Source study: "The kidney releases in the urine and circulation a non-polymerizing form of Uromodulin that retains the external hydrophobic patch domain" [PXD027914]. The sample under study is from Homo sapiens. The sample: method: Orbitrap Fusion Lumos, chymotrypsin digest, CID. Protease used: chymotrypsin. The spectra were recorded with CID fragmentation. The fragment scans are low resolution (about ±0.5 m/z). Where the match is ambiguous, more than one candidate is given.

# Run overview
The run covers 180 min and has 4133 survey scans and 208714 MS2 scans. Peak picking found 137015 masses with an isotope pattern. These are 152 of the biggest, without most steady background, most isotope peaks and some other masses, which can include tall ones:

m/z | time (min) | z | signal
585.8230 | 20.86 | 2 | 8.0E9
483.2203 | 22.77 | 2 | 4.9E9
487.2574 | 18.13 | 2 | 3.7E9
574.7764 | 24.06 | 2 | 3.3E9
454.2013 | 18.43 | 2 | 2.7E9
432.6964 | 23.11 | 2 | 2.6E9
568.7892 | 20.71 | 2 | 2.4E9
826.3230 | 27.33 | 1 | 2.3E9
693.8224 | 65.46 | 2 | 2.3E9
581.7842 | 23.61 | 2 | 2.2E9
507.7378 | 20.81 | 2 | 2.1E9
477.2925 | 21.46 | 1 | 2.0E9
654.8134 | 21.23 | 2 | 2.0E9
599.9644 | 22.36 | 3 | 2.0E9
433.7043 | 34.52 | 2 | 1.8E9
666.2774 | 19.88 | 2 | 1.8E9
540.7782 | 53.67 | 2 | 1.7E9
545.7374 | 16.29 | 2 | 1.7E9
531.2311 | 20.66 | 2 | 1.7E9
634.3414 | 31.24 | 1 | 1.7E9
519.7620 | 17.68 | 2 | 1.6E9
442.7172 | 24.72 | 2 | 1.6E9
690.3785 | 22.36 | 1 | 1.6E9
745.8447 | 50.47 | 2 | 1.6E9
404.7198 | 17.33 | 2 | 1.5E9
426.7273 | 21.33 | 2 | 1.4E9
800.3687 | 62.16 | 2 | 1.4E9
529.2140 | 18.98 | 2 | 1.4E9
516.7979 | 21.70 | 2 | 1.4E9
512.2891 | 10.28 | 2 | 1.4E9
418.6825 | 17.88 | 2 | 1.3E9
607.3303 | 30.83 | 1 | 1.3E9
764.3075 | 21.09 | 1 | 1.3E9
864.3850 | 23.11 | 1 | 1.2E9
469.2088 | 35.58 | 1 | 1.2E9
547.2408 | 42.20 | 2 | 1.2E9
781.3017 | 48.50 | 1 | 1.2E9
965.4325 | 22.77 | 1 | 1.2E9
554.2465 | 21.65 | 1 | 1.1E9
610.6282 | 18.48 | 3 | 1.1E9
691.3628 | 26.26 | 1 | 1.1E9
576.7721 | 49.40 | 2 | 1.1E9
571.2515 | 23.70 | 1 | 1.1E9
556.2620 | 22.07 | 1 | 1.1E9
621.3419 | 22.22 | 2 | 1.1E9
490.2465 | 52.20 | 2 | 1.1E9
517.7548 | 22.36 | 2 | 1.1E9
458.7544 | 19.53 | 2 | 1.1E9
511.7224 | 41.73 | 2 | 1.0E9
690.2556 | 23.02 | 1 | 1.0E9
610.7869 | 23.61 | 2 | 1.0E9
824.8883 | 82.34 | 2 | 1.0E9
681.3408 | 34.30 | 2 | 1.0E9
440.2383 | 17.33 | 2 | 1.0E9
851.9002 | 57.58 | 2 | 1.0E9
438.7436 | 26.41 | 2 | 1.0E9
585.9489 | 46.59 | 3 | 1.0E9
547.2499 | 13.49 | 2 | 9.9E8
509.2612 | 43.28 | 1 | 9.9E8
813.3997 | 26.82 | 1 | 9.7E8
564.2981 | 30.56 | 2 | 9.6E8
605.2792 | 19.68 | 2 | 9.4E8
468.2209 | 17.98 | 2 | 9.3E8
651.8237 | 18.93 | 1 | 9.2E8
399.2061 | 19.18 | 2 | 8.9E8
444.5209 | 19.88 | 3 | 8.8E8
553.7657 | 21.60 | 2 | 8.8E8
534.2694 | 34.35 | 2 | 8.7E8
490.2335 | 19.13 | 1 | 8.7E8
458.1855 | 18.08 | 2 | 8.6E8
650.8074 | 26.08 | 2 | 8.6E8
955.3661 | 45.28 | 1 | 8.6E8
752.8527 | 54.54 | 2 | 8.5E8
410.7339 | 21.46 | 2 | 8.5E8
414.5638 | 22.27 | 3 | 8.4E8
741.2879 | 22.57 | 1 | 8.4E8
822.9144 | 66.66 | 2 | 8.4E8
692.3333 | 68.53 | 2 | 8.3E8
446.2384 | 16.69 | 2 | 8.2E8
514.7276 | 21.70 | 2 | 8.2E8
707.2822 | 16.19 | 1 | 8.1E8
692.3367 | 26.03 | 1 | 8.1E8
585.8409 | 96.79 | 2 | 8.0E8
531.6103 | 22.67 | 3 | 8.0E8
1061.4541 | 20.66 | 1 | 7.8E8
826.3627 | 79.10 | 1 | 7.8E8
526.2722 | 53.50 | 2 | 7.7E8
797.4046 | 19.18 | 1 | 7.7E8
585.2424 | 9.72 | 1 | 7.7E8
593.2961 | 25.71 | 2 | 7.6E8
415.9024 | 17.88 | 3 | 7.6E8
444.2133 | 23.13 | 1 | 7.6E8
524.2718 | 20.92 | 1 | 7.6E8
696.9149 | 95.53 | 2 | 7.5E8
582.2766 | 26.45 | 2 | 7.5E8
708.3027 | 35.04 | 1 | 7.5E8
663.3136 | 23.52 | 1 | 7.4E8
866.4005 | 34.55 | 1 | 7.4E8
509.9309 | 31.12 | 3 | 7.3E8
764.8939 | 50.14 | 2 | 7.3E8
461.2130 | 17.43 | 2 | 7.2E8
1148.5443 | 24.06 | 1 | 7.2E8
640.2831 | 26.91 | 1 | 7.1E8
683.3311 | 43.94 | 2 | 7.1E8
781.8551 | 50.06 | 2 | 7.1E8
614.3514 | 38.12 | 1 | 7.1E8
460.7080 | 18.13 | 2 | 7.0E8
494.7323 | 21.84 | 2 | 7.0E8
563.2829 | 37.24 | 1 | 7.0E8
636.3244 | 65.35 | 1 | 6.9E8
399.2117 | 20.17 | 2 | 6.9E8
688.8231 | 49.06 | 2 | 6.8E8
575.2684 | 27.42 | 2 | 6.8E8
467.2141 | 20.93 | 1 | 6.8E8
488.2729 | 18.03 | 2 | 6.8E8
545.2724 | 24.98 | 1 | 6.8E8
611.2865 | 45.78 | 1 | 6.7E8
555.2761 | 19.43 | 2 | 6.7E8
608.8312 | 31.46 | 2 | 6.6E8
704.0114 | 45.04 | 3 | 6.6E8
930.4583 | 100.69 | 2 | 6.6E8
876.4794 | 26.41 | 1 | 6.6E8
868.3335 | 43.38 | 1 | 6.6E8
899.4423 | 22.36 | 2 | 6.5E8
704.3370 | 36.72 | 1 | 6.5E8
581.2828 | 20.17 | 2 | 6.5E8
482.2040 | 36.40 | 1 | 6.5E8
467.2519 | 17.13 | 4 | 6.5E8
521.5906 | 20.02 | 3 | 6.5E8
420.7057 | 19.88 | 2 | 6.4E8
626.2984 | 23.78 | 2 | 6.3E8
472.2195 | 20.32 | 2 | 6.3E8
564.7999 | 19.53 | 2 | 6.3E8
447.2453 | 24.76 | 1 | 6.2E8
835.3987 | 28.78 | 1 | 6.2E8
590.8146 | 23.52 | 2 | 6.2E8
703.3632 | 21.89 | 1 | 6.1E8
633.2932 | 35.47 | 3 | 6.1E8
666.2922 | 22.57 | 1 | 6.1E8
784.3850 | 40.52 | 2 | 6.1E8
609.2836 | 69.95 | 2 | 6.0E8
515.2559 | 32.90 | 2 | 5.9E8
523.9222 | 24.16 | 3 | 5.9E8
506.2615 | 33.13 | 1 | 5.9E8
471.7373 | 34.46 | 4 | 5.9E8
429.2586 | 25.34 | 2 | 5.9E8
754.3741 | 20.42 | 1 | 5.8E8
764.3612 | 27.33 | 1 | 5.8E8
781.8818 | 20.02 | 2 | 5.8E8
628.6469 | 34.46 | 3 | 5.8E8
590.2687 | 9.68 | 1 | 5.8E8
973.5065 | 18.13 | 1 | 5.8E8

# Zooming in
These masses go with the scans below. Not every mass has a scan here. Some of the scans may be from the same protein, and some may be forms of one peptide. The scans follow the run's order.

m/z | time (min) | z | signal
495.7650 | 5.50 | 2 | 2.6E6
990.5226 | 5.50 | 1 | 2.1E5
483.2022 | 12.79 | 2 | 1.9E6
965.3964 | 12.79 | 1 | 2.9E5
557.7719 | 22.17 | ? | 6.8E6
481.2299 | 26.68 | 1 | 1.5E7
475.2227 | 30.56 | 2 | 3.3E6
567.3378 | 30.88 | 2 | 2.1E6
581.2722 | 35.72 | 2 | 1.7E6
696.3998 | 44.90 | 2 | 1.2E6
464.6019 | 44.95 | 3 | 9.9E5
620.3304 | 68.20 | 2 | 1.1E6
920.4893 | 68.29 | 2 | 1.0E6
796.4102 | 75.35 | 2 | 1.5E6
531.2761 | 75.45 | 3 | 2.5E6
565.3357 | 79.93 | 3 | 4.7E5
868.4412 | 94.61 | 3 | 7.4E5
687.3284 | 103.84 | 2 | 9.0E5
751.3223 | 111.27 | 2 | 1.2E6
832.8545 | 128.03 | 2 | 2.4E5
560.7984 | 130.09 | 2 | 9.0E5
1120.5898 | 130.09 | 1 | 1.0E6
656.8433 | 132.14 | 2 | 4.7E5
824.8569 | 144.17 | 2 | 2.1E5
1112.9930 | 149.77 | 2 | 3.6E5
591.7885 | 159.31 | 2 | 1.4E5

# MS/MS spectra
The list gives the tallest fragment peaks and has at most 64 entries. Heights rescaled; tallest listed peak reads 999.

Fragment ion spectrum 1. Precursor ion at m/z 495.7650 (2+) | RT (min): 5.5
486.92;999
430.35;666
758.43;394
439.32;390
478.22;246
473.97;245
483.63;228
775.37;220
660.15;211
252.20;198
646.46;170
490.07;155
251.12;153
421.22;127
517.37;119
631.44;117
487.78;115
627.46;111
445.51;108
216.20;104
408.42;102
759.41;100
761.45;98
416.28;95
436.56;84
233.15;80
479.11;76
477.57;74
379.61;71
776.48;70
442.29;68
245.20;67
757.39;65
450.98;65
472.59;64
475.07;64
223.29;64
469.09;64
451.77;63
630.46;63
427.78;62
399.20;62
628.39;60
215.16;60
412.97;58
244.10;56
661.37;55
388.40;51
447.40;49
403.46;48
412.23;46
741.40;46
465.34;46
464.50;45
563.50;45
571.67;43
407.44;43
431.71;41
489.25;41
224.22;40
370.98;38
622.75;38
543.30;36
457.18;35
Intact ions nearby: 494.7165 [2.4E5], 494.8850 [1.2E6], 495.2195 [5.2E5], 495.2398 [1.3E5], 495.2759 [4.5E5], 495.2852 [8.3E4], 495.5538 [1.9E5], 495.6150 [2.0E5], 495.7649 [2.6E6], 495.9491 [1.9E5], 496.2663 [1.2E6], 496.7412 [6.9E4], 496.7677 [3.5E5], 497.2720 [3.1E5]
Sequence: TNEERKTL (90%)
Ion assignments: parent-H2O^2 = 486.92, b(7)^2 = 430.35, b(6) = 758.43, y(6) = 775.37, y(5) = 646.46, y(4) = 517.37, y(7)^2 = 445.51, b(2) = 216.20, b(6) M+1 = 759.41, y(2) = 233.15, y(6) M+1 = 776.48, y(6)-H2O = 757.39, b(5) = 630.46, y(2)-H2O = 215.16, b(6)-NH3 = 741.40, b(4)-NH3 = 457.18

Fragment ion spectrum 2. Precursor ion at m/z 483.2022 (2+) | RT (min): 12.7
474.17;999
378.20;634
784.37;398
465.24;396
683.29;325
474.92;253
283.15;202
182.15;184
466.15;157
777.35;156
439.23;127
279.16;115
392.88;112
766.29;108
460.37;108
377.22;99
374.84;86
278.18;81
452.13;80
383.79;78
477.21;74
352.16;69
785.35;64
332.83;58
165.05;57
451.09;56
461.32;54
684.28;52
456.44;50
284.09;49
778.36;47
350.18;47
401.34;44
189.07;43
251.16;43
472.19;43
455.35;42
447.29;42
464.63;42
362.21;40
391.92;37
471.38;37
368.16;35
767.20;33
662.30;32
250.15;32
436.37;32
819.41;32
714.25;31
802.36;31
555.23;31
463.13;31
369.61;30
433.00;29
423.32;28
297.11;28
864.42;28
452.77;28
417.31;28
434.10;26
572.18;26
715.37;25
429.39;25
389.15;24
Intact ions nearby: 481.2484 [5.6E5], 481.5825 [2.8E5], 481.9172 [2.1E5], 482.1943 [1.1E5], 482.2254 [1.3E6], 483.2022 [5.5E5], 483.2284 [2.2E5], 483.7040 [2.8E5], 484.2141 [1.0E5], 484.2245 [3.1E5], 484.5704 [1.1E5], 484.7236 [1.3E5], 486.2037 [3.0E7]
Sequence: TSDNHGATY (95%)
Protein: Hemopexin (HPX, P02790)
Ion assignments: parent-H2O^2 = 474.17, b(8) = 784.37, b(7) = 683.29, y(2) = 283.15, y(1) = 182.15, y(7) = 777.35, b(8)^2 = 392.88, b(8)-H2O = 766.29, b(5)^2 = 278.18, b(8) M+1 = 785.35, b(7) M+1 = 684.28, y(7) M+1 = 778.36, b(2) = 189.07, b(8)-H2O M+1 = 767.20, y(6) = 662.30, b(5) = 555.23, y(8) = 864.42

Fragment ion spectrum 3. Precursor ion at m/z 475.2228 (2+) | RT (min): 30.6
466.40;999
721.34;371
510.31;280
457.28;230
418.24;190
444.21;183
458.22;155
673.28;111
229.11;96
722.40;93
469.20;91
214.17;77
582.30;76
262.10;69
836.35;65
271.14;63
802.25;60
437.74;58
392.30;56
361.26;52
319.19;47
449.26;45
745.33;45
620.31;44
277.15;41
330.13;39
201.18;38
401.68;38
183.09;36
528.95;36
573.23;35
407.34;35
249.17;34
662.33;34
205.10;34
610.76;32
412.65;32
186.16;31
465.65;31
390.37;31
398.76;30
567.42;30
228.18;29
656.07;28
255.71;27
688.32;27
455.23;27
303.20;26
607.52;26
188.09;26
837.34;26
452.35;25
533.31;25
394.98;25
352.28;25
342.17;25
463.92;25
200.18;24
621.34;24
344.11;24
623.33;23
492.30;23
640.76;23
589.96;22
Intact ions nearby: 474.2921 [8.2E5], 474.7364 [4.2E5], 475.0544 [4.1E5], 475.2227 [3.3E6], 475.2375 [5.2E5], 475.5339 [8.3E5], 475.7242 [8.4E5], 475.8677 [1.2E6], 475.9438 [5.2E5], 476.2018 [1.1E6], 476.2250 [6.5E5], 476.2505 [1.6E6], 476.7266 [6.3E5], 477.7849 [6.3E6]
Sequence: LDTSRDGW (99%)
Protein: Hemopexin (HPX, P02790)
Ion assignments: parent-H2O^2 = 466.40, y(6) = 721.34, b(2) = 229.11, y(6) M+1 = 722.40, y(2) = 262.10, y(7) = 836.35, b(7) = 745.33, y(5) = 620.31, b(3) = 330.13, a(2) = 201.18, b(5) = 573.23, y(1) = 205.10, b(6) = 688.32, y(7) M+1 = 837.34, y(4) = 533.31

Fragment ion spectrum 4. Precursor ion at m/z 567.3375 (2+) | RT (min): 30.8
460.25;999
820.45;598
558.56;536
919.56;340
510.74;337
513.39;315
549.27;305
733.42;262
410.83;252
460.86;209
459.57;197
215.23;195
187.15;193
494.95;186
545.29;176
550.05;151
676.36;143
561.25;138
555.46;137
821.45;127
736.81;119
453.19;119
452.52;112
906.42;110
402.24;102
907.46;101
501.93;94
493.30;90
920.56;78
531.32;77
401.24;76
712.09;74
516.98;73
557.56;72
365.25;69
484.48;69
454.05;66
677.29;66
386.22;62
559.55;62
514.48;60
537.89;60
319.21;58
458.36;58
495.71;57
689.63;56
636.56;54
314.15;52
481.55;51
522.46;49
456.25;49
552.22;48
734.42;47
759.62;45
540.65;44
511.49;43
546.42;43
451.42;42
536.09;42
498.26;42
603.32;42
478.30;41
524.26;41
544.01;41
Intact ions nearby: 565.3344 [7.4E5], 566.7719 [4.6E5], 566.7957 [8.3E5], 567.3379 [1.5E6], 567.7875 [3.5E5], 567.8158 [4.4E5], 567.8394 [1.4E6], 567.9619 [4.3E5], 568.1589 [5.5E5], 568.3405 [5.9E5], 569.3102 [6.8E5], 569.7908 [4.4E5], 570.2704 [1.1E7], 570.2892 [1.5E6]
Sequence: TLVSGYPKRL (98%)
Protein: Hemopexin (HPX, P02790)
Ion assignments: y(8)^2 = 460.25, y(7) = 820.45, parent-H2O^2 = 558.56, y(8) = 919.56, y(4) = 513.39, y(6) = 733.42, y(7)^2 = 410.83, b(2) = 215.23, a(2) = 187.15, y(5) = 676.36, y(7) M+1 = 821.45, b(9)^2 = 501.93, y(8) M+1 = 920.56, b(4) = 401.24, y(5) M+1 = 677.29, y(4) M+1 = 514.48, b(5) = 458.36, b(3) = 314.15, y(6) M+1 = 734.42, b(6)-H2O = 603.32

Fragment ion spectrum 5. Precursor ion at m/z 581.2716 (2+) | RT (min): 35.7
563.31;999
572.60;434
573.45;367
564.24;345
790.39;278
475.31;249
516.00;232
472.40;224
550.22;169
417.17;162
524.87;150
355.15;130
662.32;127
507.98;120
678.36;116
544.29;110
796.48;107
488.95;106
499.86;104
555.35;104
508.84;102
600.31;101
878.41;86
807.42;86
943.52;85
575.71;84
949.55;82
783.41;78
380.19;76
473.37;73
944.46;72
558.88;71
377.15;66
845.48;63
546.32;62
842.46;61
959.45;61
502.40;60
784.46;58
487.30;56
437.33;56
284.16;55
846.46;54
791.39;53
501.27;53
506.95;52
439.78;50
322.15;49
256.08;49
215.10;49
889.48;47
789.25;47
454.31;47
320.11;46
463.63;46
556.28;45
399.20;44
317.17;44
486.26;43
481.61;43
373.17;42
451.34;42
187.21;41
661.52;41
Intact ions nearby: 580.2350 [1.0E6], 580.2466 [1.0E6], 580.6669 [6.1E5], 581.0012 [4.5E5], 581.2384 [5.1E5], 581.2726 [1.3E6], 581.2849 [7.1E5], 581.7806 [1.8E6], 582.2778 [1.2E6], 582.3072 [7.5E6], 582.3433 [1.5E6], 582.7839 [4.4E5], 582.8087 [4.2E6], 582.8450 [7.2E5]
Sequence: WPAVGNC[Carbamidomethyl]SSAL (50%) or other (50%)
Protein: Hemopexin (HPX, P02790), if the peptide is right
Ion assignments: parent-H2O^2 = 572.60, y(8)-NH3 = 790.39, b(3) = 355.15, y(9) = 878.41, y(8) = 807.42, y(4) = 377.15, b(9) = 959.45, b(2) = 284.16, y(8)-NH3 M+1 = 791.39, a(2) = 256.08, b(4) = 454.31

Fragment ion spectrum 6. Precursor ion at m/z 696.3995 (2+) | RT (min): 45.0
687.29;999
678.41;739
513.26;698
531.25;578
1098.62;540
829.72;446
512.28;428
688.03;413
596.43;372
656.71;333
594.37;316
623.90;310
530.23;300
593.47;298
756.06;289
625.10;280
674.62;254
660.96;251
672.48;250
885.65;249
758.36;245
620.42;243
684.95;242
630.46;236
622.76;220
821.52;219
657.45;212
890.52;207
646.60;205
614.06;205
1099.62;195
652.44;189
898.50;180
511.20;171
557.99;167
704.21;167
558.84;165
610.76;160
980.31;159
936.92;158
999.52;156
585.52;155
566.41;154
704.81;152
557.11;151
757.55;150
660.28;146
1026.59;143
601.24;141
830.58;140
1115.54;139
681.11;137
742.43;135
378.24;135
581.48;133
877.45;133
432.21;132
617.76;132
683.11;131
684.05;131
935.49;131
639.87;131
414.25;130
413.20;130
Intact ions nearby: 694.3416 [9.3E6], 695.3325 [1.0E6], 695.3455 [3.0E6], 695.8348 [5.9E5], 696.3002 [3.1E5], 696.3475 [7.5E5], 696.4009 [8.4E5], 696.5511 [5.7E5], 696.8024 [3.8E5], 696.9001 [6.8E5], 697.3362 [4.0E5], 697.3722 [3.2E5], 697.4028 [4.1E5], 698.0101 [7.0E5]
Sequence: TVGSVAKVEQVKF (95%)
Protein: Villin-1 (VIL1, P09327)
Ion assignments: parent-H2O^2 = 687.29, b(11) = 1098.62, y(11)^2 = 596.43, b(11) M+1 = 1099.62, b(10) = 999.52, b(8) = 742.43, y(7) = 877.45

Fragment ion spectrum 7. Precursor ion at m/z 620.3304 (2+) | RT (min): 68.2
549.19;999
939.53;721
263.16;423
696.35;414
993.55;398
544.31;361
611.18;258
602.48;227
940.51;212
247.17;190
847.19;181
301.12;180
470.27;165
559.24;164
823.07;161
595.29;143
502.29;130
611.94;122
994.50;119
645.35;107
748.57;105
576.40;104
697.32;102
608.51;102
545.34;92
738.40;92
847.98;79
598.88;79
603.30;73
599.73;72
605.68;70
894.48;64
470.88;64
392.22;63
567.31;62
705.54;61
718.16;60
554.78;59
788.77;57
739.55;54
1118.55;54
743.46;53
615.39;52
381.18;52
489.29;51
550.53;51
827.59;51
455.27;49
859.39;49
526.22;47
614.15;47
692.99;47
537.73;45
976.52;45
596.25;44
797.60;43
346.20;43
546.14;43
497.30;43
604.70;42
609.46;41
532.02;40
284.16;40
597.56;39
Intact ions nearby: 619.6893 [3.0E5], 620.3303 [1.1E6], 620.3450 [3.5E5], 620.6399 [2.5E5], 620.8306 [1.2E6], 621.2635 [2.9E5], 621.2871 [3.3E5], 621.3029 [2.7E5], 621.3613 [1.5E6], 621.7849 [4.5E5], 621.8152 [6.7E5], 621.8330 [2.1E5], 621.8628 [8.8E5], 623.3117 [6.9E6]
Sequence: NGEPVQIRVPM (99%)
Protein: Villin-1 (VIL1, P09327)
Ion assignments: y(8) = 939.53, b(9) = 993.55, parent-H2O^2 = 611.18, y(8) M+1 = 940.51, y(2) = 247.17, b(3) = 301.12, y(8)^2 = 470.27, y(4) = 502.29, b(9) M+1 = 994.50, b(7) = 738.40, b(8) = 894.48, b(7) M+1 = 739.55, y(6) = 743.46, y(5) = 615.39, b(4)-NH3 = 381.18, b(9)-NH3 = 976.52, y(3) = 346.20, b(5) = 497.30, b(3)-NH3 = 284.16

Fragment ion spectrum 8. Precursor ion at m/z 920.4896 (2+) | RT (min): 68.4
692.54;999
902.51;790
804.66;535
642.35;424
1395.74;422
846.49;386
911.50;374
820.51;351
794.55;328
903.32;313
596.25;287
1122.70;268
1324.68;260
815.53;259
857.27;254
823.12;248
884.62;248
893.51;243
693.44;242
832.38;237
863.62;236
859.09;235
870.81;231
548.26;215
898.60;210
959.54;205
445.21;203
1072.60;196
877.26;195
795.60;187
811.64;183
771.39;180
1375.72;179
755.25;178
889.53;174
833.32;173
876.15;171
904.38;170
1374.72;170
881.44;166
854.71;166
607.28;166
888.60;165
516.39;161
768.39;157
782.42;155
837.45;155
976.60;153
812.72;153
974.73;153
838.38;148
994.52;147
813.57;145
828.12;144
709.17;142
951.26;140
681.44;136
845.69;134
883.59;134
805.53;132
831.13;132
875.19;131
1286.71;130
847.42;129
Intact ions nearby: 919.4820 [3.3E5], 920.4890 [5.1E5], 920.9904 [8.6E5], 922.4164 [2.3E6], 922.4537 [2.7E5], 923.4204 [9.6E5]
Sequence: [Acetyl]-GTPQKDVIIKSDAPDTL (99%)
Protein: Geranylgeranyl transferase type-2 subunit beta (RABGGTB, P53611)
Ion assignments: b(15)^2 = 804.66, b(13) = 1395.74, y(8) = 846.49, parent-H2O^2 = 911.50, y(15)^2 = 820.51, b(10) = 1122.70, b(12) = 1324.68, y(9) = 959.54, y(4) = 445.21, y(10) = 1072.60, b(8) = 881.44, y(5) = 516.39, b(7) = 768.39, b(9)-H2O = 976.60, b(9) = 994.52, y(12) = 1286.71, y(8) M+1 = 847.42

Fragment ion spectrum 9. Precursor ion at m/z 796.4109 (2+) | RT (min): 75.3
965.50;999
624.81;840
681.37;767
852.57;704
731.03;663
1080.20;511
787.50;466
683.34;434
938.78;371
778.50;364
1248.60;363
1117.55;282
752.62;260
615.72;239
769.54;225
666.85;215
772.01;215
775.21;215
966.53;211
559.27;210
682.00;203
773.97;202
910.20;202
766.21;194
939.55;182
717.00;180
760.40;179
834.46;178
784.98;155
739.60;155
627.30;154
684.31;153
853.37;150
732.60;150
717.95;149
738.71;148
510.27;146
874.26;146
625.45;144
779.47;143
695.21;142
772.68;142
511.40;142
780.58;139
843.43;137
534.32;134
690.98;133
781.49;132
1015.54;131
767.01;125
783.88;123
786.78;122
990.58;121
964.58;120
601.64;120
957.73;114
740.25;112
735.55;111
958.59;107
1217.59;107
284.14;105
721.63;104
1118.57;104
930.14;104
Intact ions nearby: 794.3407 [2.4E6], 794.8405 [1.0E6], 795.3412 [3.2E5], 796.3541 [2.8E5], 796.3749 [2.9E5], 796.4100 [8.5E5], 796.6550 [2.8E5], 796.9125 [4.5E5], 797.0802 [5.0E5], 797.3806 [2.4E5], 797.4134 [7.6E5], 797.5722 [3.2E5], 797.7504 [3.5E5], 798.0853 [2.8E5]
Sequence: TELPWPHEKVDGAL (99%)
Protein: Hemopexin (HPX, P02790)
Ion assignments: y(9) = 965.50, y(11)^2 = 624.81, y(12)^2 = 681.37, b(13)^2 or y(7) = 731.03, parent-H2O^2 = 787.50, y(11) = 1248.60, y(9) M+1 = 966.53, b(5) = 627.30, b(7)-H2O = 843.43, b(8) = 990.58, b(10) = 1217.59

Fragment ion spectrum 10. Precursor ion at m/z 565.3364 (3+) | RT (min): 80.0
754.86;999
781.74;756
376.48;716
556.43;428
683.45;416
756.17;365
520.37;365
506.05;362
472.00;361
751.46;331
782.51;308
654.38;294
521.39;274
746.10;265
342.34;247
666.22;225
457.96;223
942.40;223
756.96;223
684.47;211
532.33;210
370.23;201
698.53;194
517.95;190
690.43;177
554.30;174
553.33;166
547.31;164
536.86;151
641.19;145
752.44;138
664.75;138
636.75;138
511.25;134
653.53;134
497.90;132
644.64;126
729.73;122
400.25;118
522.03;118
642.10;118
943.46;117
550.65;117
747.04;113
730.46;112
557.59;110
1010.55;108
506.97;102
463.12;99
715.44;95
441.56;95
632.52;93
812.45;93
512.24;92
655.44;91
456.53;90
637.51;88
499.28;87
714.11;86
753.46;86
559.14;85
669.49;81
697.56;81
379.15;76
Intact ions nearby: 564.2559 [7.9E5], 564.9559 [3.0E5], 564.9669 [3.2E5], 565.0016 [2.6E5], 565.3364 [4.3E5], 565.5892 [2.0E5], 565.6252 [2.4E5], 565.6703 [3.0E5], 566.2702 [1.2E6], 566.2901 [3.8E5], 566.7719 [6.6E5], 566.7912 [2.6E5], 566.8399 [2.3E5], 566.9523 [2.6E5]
Sequence: KAAVPDTVVEPALKAAL at M+1 (99%)
Protein: Villin-1 (VIL1, P09327)
Ion assignments: b(16)^2 = 781.74, y(11)^2 = 556.43, y(7) or b(7) = 683.45, y(10)^2 or b(10)^2 = 506.05, b(15)^2 = 746.10, b(4) = 370.23, b(11)^2 or a(6) = 554.30, b(10) or y(10) = 1010.55, b(9)^2 = 441.56, y(8) = 812.45, y(9)^2 = 456.53, parent-H2O^3 = 559.14

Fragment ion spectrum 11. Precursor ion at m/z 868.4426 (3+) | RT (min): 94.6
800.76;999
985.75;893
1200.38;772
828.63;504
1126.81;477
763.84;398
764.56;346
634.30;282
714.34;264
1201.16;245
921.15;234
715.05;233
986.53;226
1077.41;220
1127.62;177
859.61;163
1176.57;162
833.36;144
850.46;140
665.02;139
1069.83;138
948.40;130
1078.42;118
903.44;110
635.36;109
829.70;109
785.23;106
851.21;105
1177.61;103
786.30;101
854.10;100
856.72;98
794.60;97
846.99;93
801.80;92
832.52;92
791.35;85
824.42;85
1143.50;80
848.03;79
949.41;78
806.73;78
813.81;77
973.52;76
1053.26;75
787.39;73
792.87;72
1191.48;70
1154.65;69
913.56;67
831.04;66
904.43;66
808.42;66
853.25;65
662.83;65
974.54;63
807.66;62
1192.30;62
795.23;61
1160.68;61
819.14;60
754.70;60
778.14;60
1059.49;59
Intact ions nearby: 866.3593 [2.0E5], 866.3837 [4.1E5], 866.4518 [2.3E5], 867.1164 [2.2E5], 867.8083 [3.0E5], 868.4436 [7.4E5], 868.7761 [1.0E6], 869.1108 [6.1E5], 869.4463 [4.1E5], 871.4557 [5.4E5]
Sequence: VADTISRTEKQVVVEGQEPANFW (99%)
Protein: Villin-1 (VIL1, P09327)
Ion assignments: b(22)^3 = 800.76, b(18)^2 = 985.75, b(22)^2 = 1200.38, b(15)^2 = 828.63, b(21)^2 = 1126.81, b(14)^2 = 763.84, y(5) = 634.30, b(13)^2 = 714.34, b(17)^2 = 921.15, y(9) = 1077.41, y(10) = 1176.57, b(12)^2 = 665.02, b(20)^2 = 1069.83, y(8) = 948.40, y(9) M+1 = 1078.42, y(5) M+1 = 635.36, y(10) M+1 = 1177.61, y(8) M+1 = 949.41, b(9) = 973.52, y(9)-H2O = 1059.49

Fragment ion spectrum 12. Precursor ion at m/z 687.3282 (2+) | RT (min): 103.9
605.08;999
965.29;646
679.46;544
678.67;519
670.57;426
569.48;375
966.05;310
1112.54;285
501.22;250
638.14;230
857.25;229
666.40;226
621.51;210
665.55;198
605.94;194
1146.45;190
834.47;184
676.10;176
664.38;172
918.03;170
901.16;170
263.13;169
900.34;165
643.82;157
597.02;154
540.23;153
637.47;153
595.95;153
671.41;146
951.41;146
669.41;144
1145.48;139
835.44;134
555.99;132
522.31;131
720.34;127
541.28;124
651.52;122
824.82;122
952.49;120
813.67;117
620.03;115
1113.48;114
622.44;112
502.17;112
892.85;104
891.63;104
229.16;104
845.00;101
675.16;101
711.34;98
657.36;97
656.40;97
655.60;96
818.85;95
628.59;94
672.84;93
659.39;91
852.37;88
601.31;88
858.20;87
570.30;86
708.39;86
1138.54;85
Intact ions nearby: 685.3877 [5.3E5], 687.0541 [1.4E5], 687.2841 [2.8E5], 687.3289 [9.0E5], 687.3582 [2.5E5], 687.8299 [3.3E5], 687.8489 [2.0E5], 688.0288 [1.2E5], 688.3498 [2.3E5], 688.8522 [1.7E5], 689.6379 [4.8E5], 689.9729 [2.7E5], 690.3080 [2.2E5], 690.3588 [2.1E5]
Sequence: QWPQGPSAVDAAF (25%) or other (75%)
Protein: Hemopexin (HPX, P02790), if the peptide is right
Ion assignments: parent-H2O^2 = 678.67, y(9) or b(8)-H2O = 834.47, b(4) = 540.23, b(9) = 951.41, y(5) or b(4)-H2O = 522.31, b(8) = 852.37

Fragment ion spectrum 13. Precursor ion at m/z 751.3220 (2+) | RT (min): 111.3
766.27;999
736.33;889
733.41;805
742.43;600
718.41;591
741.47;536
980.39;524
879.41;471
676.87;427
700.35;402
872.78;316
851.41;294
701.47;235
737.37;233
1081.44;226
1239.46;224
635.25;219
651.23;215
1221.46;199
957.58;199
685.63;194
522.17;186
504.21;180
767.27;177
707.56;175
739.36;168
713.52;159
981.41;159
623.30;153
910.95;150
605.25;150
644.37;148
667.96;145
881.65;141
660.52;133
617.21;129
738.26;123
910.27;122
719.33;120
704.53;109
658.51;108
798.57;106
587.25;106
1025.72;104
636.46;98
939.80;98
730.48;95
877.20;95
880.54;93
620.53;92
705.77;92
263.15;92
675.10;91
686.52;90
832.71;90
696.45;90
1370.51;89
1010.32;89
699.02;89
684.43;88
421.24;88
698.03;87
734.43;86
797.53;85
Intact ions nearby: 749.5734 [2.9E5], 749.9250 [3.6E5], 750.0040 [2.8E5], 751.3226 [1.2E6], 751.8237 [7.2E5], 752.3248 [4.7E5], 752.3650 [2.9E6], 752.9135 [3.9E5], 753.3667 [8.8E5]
Sequence: SFDATTLDDN[Deamidated]GTML (95%)
Protein: Hemopexin (HPX, P02790)
Ion assignments: y(7) = 766.27, b(7) = 736.33, parent-H2O^2 = 742.43, b(7)-H2O = 718.41, y(9) = 980.39, y(8) = 879.41, b(8) = 851.41, b(7) M+1 = 737.37, y(10) or b(10) = 1081.44, b(12) = 1239.46, y(6) = 651.23, b(12)-H2O = 1221.46, b(5) = 522.17, b(5)-H2O = 504.21, y(7) M+1 = 767.27, y(9) M+1 = 981.41, b(6) = 623.30, b(6)-H2O = 605.25, b(7)-H2O M+1 = 719.33, y(8) M+1 = 880.54, y(2) = 263.15, b(13) = 1370.51, y(4) or b(4) = 421.24

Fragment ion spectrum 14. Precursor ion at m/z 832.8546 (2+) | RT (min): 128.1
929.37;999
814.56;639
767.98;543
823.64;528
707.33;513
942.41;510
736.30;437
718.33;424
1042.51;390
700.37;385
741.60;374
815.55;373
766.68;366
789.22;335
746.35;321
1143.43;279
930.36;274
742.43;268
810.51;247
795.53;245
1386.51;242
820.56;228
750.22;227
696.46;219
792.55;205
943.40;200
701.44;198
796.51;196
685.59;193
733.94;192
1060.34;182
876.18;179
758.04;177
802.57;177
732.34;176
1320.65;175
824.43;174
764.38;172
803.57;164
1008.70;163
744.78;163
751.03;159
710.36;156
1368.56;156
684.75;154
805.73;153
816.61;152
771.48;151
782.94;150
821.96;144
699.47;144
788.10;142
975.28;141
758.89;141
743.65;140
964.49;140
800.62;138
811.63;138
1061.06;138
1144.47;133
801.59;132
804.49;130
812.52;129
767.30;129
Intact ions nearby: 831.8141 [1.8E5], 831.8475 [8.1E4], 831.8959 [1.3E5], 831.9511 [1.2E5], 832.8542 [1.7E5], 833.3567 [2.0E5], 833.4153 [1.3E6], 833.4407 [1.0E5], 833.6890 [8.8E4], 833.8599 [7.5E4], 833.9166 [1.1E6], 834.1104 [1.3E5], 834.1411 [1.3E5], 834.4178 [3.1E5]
Against scan 13, the neutral mass is about 163.07 Da heavier. Shared peaks include that scan's b(7). Shifted by that mass: that scan's y(6) to 814.56 (y(7) here), y(7) to 929.37 (y(8) here), y(8) to 1042.51 (y(9) here), y(9) to 1143.43 (y(10) here).
Sequence: SFDATTLDDN[Deamidated]GTM[Oxidation]LF (85%) or other (15%)
Protein: Hemopexin (HPX, P02790)
Ion assignments: y(8) = 929.37, y(7) = 814.56, parent-H2O^2 = 823.64, b(7) = 736.30, b(7)-H2O = 718.33, y(9) = 1042.51, y(7) M+1 = 815.55, y(10) = 1143.43, y(8) M+1 = 930.36, b(13) = 1386.51, b(13)-H2O = 1368.56, y(6) = 699.47, y(10) M+1 = 1144.47

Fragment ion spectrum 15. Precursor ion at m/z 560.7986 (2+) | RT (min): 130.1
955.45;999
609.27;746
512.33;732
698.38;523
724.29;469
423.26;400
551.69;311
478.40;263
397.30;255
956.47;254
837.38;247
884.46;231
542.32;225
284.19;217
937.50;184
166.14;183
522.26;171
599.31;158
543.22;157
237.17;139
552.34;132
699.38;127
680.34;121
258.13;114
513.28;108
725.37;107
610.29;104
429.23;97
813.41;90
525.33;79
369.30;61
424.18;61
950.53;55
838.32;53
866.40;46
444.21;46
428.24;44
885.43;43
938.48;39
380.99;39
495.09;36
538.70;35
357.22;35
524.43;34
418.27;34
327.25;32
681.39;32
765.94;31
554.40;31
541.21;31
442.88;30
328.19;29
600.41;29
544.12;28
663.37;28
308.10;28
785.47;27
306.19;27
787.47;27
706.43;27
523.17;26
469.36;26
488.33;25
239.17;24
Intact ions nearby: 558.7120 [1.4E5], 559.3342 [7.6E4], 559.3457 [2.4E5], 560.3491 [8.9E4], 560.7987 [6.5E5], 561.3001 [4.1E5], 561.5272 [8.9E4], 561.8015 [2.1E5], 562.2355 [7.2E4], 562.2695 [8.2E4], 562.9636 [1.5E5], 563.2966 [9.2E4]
Sequence: GIILDSVDAAF (99%)
Protein: Hemopexin (HPX, P02790)
Ion assignments: b(10) = 955.45, y(6) = 609.27, b(5) = 512.33, b(7) = 698.38, y(7) = 724.29, y(4) = 423.26, parent-H2O^2 = 551.69, b(4) = 397.30, b(10) M+1 = 956.47, y(8) = 837.38, b(9) = 884.46, b(3) = 284.19, b(10)-H2O = 937.50, y(1) = 166.14, y(5) = 522.26, b(6) = 599.31, y(2) = 237.17, b(7) M+1 = 699.38, b(7)-H2O = 680.34, b(5) M+1 = 513.28, y(7) M+1 = 725.37, y(6) M+1 = 610.29, b(8) = 813.41, a(4) = 369.30, y(4) M+1 = 424.18, y(9) = 950.53, y(8) M+1 = 838.32, b(9)-H2O = 866.40, b(9) M+1 = 885.43, b(10)-H2O M+1 = 938.48, b(7)-H2O M+1 = 681.39, b(6) M+1 = 600.41, y(3) = 308.10, a(8) = 785.47, y(5) M+1 = 523.17

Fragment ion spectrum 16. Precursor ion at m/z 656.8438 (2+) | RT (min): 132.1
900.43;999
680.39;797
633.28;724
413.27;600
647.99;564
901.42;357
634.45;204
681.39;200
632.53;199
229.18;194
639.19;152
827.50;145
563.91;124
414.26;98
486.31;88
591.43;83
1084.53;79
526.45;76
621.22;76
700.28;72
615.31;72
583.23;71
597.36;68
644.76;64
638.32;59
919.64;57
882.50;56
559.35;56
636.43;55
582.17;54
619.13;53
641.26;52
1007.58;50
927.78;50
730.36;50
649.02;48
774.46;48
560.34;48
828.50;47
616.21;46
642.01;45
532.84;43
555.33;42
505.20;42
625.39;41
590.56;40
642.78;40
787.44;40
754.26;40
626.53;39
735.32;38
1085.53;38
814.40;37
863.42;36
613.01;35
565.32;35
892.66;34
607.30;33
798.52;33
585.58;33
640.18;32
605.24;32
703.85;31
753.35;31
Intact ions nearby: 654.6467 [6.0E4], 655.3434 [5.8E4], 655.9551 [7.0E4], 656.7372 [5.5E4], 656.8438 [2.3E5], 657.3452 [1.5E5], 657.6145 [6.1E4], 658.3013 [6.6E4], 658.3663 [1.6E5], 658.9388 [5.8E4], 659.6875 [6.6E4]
Sequence: LQDEFPGIPSPL (99%)
Protein: Hemopexin (HPX, P02790)
Ion assignments: b(8) = 900.43, y(7) = 680.39, b(5) = 633.28, y(4) = 413.27, parent-H2O^2 = 647.99, b(8) M+1 = 901.42, b(5) M+1 = 634.45, y(7) M+1 = 681.39, y(2) = 229.18, y(8) = 827.50, y(4) M+1 = 414.26, b(4) = 486.31, b(10) = 1084.53, y(5) = 526.45, b(5)-H2O = 615.31, b(8)-H2O = 882.50, b(6) = 730.36, y(8) M+1 = 828.50, b(7) = 787.44, b(10) M+1 = 1085.53, y(6)-H2O = 565.32, a(5) = 605.24

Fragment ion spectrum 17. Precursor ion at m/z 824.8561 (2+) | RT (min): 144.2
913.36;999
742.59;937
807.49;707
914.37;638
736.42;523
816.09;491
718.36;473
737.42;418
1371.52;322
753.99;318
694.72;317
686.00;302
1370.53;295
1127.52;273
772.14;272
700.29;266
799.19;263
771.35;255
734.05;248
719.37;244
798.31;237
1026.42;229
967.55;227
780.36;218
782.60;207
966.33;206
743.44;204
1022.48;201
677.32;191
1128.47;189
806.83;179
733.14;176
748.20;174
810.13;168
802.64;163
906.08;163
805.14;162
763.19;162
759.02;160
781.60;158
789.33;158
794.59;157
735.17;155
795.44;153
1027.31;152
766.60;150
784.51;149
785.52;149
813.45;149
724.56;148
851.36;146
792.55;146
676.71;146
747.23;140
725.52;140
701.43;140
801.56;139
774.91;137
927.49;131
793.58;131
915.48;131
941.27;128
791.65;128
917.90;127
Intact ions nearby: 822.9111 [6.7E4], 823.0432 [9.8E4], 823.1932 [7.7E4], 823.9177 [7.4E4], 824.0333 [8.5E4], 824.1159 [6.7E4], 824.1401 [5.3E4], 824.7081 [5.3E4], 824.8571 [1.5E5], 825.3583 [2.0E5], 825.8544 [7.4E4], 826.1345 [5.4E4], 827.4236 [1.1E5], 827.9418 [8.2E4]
Against scan 14, the neutral mass is about 16.00 Da lighter. Shared peaks include scan 14's b(7). Shifted by that mass: that scan's b(13) to 1370.53, y(7) to 798.31, y(8) to 913.36, y(9) to 1026.42, y(10) to 1127.52.
Sequence: SFDATTLDDN[Deamidated]GTMLF (85%) or other (15%)
Protein: Hemopexin (HPX, P02790)
Ion assignments: y(8) = 913.36, y(8) M+1 = 914.37, b(7) = 736.42, parent-H2O^2 = 816.09, b(7)-H2O = 718.36, b(13) = 1370.53, y(10) = 1127.52, b(7)-H2O M+1 = 719.37, y(7) = 798.31, y(9) = 1026.42, y(7)-H2O = 780.36, b(9) = 966.33, y(10) M+1 = 1128.47, y(9) M+1 = 1027.31, b(8) = 851.36

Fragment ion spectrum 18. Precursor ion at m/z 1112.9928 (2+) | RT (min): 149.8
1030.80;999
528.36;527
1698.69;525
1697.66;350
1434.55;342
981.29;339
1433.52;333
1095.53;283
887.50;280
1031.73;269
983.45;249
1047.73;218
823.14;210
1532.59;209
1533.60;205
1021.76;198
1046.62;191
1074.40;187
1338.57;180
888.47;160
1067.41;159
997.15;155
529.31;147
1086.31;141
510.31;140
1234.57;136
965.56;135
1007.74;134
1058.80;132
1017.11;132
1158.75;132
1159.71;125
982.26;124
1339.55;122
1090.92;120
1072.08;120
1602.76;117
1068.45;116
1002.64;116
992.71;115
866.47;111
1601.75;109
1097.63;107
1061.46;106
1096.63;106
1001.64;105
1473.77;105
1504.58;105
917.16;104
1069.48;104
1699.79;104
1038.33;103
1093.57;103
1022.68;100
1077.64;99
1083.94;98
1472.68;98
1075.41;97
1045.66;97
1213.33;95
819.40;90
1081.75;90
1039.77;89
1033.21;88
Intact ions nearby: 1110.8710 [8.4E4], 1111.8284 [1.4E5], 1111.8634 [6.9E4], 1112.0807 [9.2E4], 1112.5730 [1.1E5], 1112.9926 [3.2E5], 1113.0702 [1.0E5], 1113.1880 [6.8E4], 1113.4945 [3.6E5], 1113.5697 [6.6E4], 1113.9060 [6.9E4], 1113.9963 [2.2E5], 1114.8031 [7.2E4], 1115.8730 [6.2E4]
Sequence: LATEIPDFNQDDLEEDDVF (90%)
Protein: Villin-1 (VIL1, P09327)
Ion assignments: b(5) = 528.36, y(14) = 1697.66, y(8) = 981.29, b(8) = 887.50, b(9)-H2O = 983.45, y(11) = 1338.57, b(8) M+1 = 888.47, b(5) M+1 = 529.31, b(5)-H2O = 510.31, y(8) M+1 = 982.26, y(11) M+1 = 1339.55, b(14) M+1 = 1602.76, y(7) = 866.47, b(14) = 1601.75, b(9) = 1001.64, b(13) M+1 = 1473.77, b(13) = 1472.68

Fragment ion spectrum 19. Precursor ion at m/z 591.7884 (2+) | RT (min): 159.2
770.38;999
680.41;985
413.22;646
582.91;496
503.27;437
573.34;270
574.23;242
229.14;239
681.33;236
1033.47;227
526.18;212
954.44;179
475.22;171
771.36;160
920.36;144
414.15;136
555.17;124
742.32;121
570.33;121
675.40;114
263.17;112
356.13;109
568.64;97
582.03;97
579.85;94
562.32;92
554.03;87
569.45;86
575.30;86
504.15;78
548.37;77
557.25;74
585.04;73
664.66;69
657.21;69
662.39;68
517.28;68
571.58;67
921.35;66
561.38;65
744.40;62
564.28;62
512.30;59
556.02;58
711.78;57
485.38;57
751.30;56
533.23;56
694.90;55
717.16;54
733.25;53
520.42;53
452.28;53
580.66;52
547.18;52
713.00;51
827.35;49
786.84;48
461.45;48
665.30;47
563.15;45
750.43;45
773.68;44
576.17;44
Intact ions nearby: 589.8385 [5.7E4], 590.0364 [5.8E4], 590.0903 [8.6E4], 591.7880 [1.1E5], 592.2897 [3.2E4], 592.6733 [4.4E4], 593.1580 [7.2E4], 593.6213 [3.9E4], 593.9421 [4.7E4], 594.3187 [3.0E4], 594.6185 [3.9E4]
Compared with scan 16, the neutral mass is about 130.11 Da lighter. The peaks in common include scan 16's y(2), y(4), y(5) and y(7). Shifted by that mass: that scan's b(4) to 356.13 (b(3) here), b(5) to 503.27 (b(4) here), b(7) to 657.21 (b(6) here), b(8) to 770.38 (b(7) here), b(10) to 954.44 (b(9) here).
Sequence: [Gln->pyro-Glu]-QDEFPGIPSPL (99%)
Protein: Hemopexin (HPX, P02790)
Ion assignments: b(7) = 770.38, y(7) = 680.41, y(4) = 413.22, parent-H2O^2 = 582.91, b(4) = 503.27, y(2) = 229.14, y(7) M+1 = 681.33, b(10)-H2O = 1033.47, y(5) = 526.18, b(9) = 954.44, a(4) = 475.22, b(7) M+1 = 771.36, y(4) M+1 = 414.15, a(7) = 742.32, b(3) = 356.13, b(4) M+1 = 504.15, b(6) = 657.21, y(7)-H2O = 662.39

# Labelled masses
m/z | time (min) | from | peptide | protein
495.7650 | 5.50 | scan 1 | TNEERKTL | -
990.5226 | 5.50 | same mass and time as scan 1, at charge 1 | TNEERKTL | -
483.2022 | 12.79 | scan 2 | TSDNHGATY | HPX
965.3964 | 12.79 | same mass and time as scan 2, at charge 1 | TSDNHGATY | HPX
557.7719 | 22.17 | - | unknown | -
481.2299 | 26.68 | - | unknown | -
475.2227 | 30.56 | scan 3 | LDTSRDGW | HPX
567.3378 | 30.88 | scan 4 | TLVSGYPKRL | HPX
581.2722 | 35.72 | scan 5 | WPAVGNC[Carbamidomethyl]SSAL (uncertain) | HPX, if the peptide is right
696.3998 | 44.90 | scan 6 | TVGSVAKVEQVKF | VIL1
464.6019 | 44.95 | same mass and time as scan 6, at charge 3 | TVGSVAKVEQVKF | VIL1
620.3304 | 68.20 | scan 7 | NGEPVQIRVPM | VIL1
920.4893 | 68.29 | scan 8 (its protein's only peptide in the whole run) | [Acetyl]-GTPQKDVIIKSDAPDTL | RABGGTB (rests on one peptide)
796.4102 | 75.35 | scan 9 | TELPWPHEKVDGAL | HPX
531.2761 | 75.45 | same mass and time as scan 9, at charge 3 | TELPWPHEKVDGAL | HPX
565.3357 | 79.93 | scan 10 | KAAVPDTVVEPALKAAL at M+1 | VIL1
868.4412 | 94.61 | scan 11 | VADTISRTEKQVVVEGQEPANFW | VIL1
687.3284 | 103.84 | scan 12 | QWPQGPSAVDAAF (only a guess) | HPX, if the peptide is right
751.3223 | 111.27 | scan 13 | SFDATTLDDN[Deamidated]GTML | HPX
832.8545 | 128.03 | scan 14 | SFDATTLDDN[Deamidated]GTM[Oxidation]LF | HPX
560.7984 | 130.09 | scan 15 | GIILDSVDAAF | HPX
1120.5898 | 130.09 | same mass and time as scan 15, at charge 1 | GIILDSVDAAF | HPX
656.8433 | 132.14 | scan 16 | LQDEFPGIPSPL | HPX
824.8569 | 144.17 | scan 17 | SFDATTLDDN[Deamidated]GTMLF | HPX
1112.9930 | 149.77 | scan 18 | LATEIPDFNQDDLEEDDVF | VIL1
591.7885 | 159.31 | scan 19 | [Gln->pyro-Glu]-QDEFPGIPSPL | HPX

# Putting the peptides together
- Scans 2, 3, 4, 9, 13, 14, 15, 16, 17 and 19: 9 peptides of Hemopexin (HPX, P02790). These scans cover residues 55-69, 132-143, 267-275, 285-292, 336-345, 354-364 and 394-407 of its 462 residues. Scans 5 and 12 may belong here too.
- Scans 6, 7, 10, 11 and 18: 5 peptides of Villin-1 (VIL1, P09327). These scans cover residues 237-253, 363-375, 471-481, 573-595 and 632-650 of its 827 residues.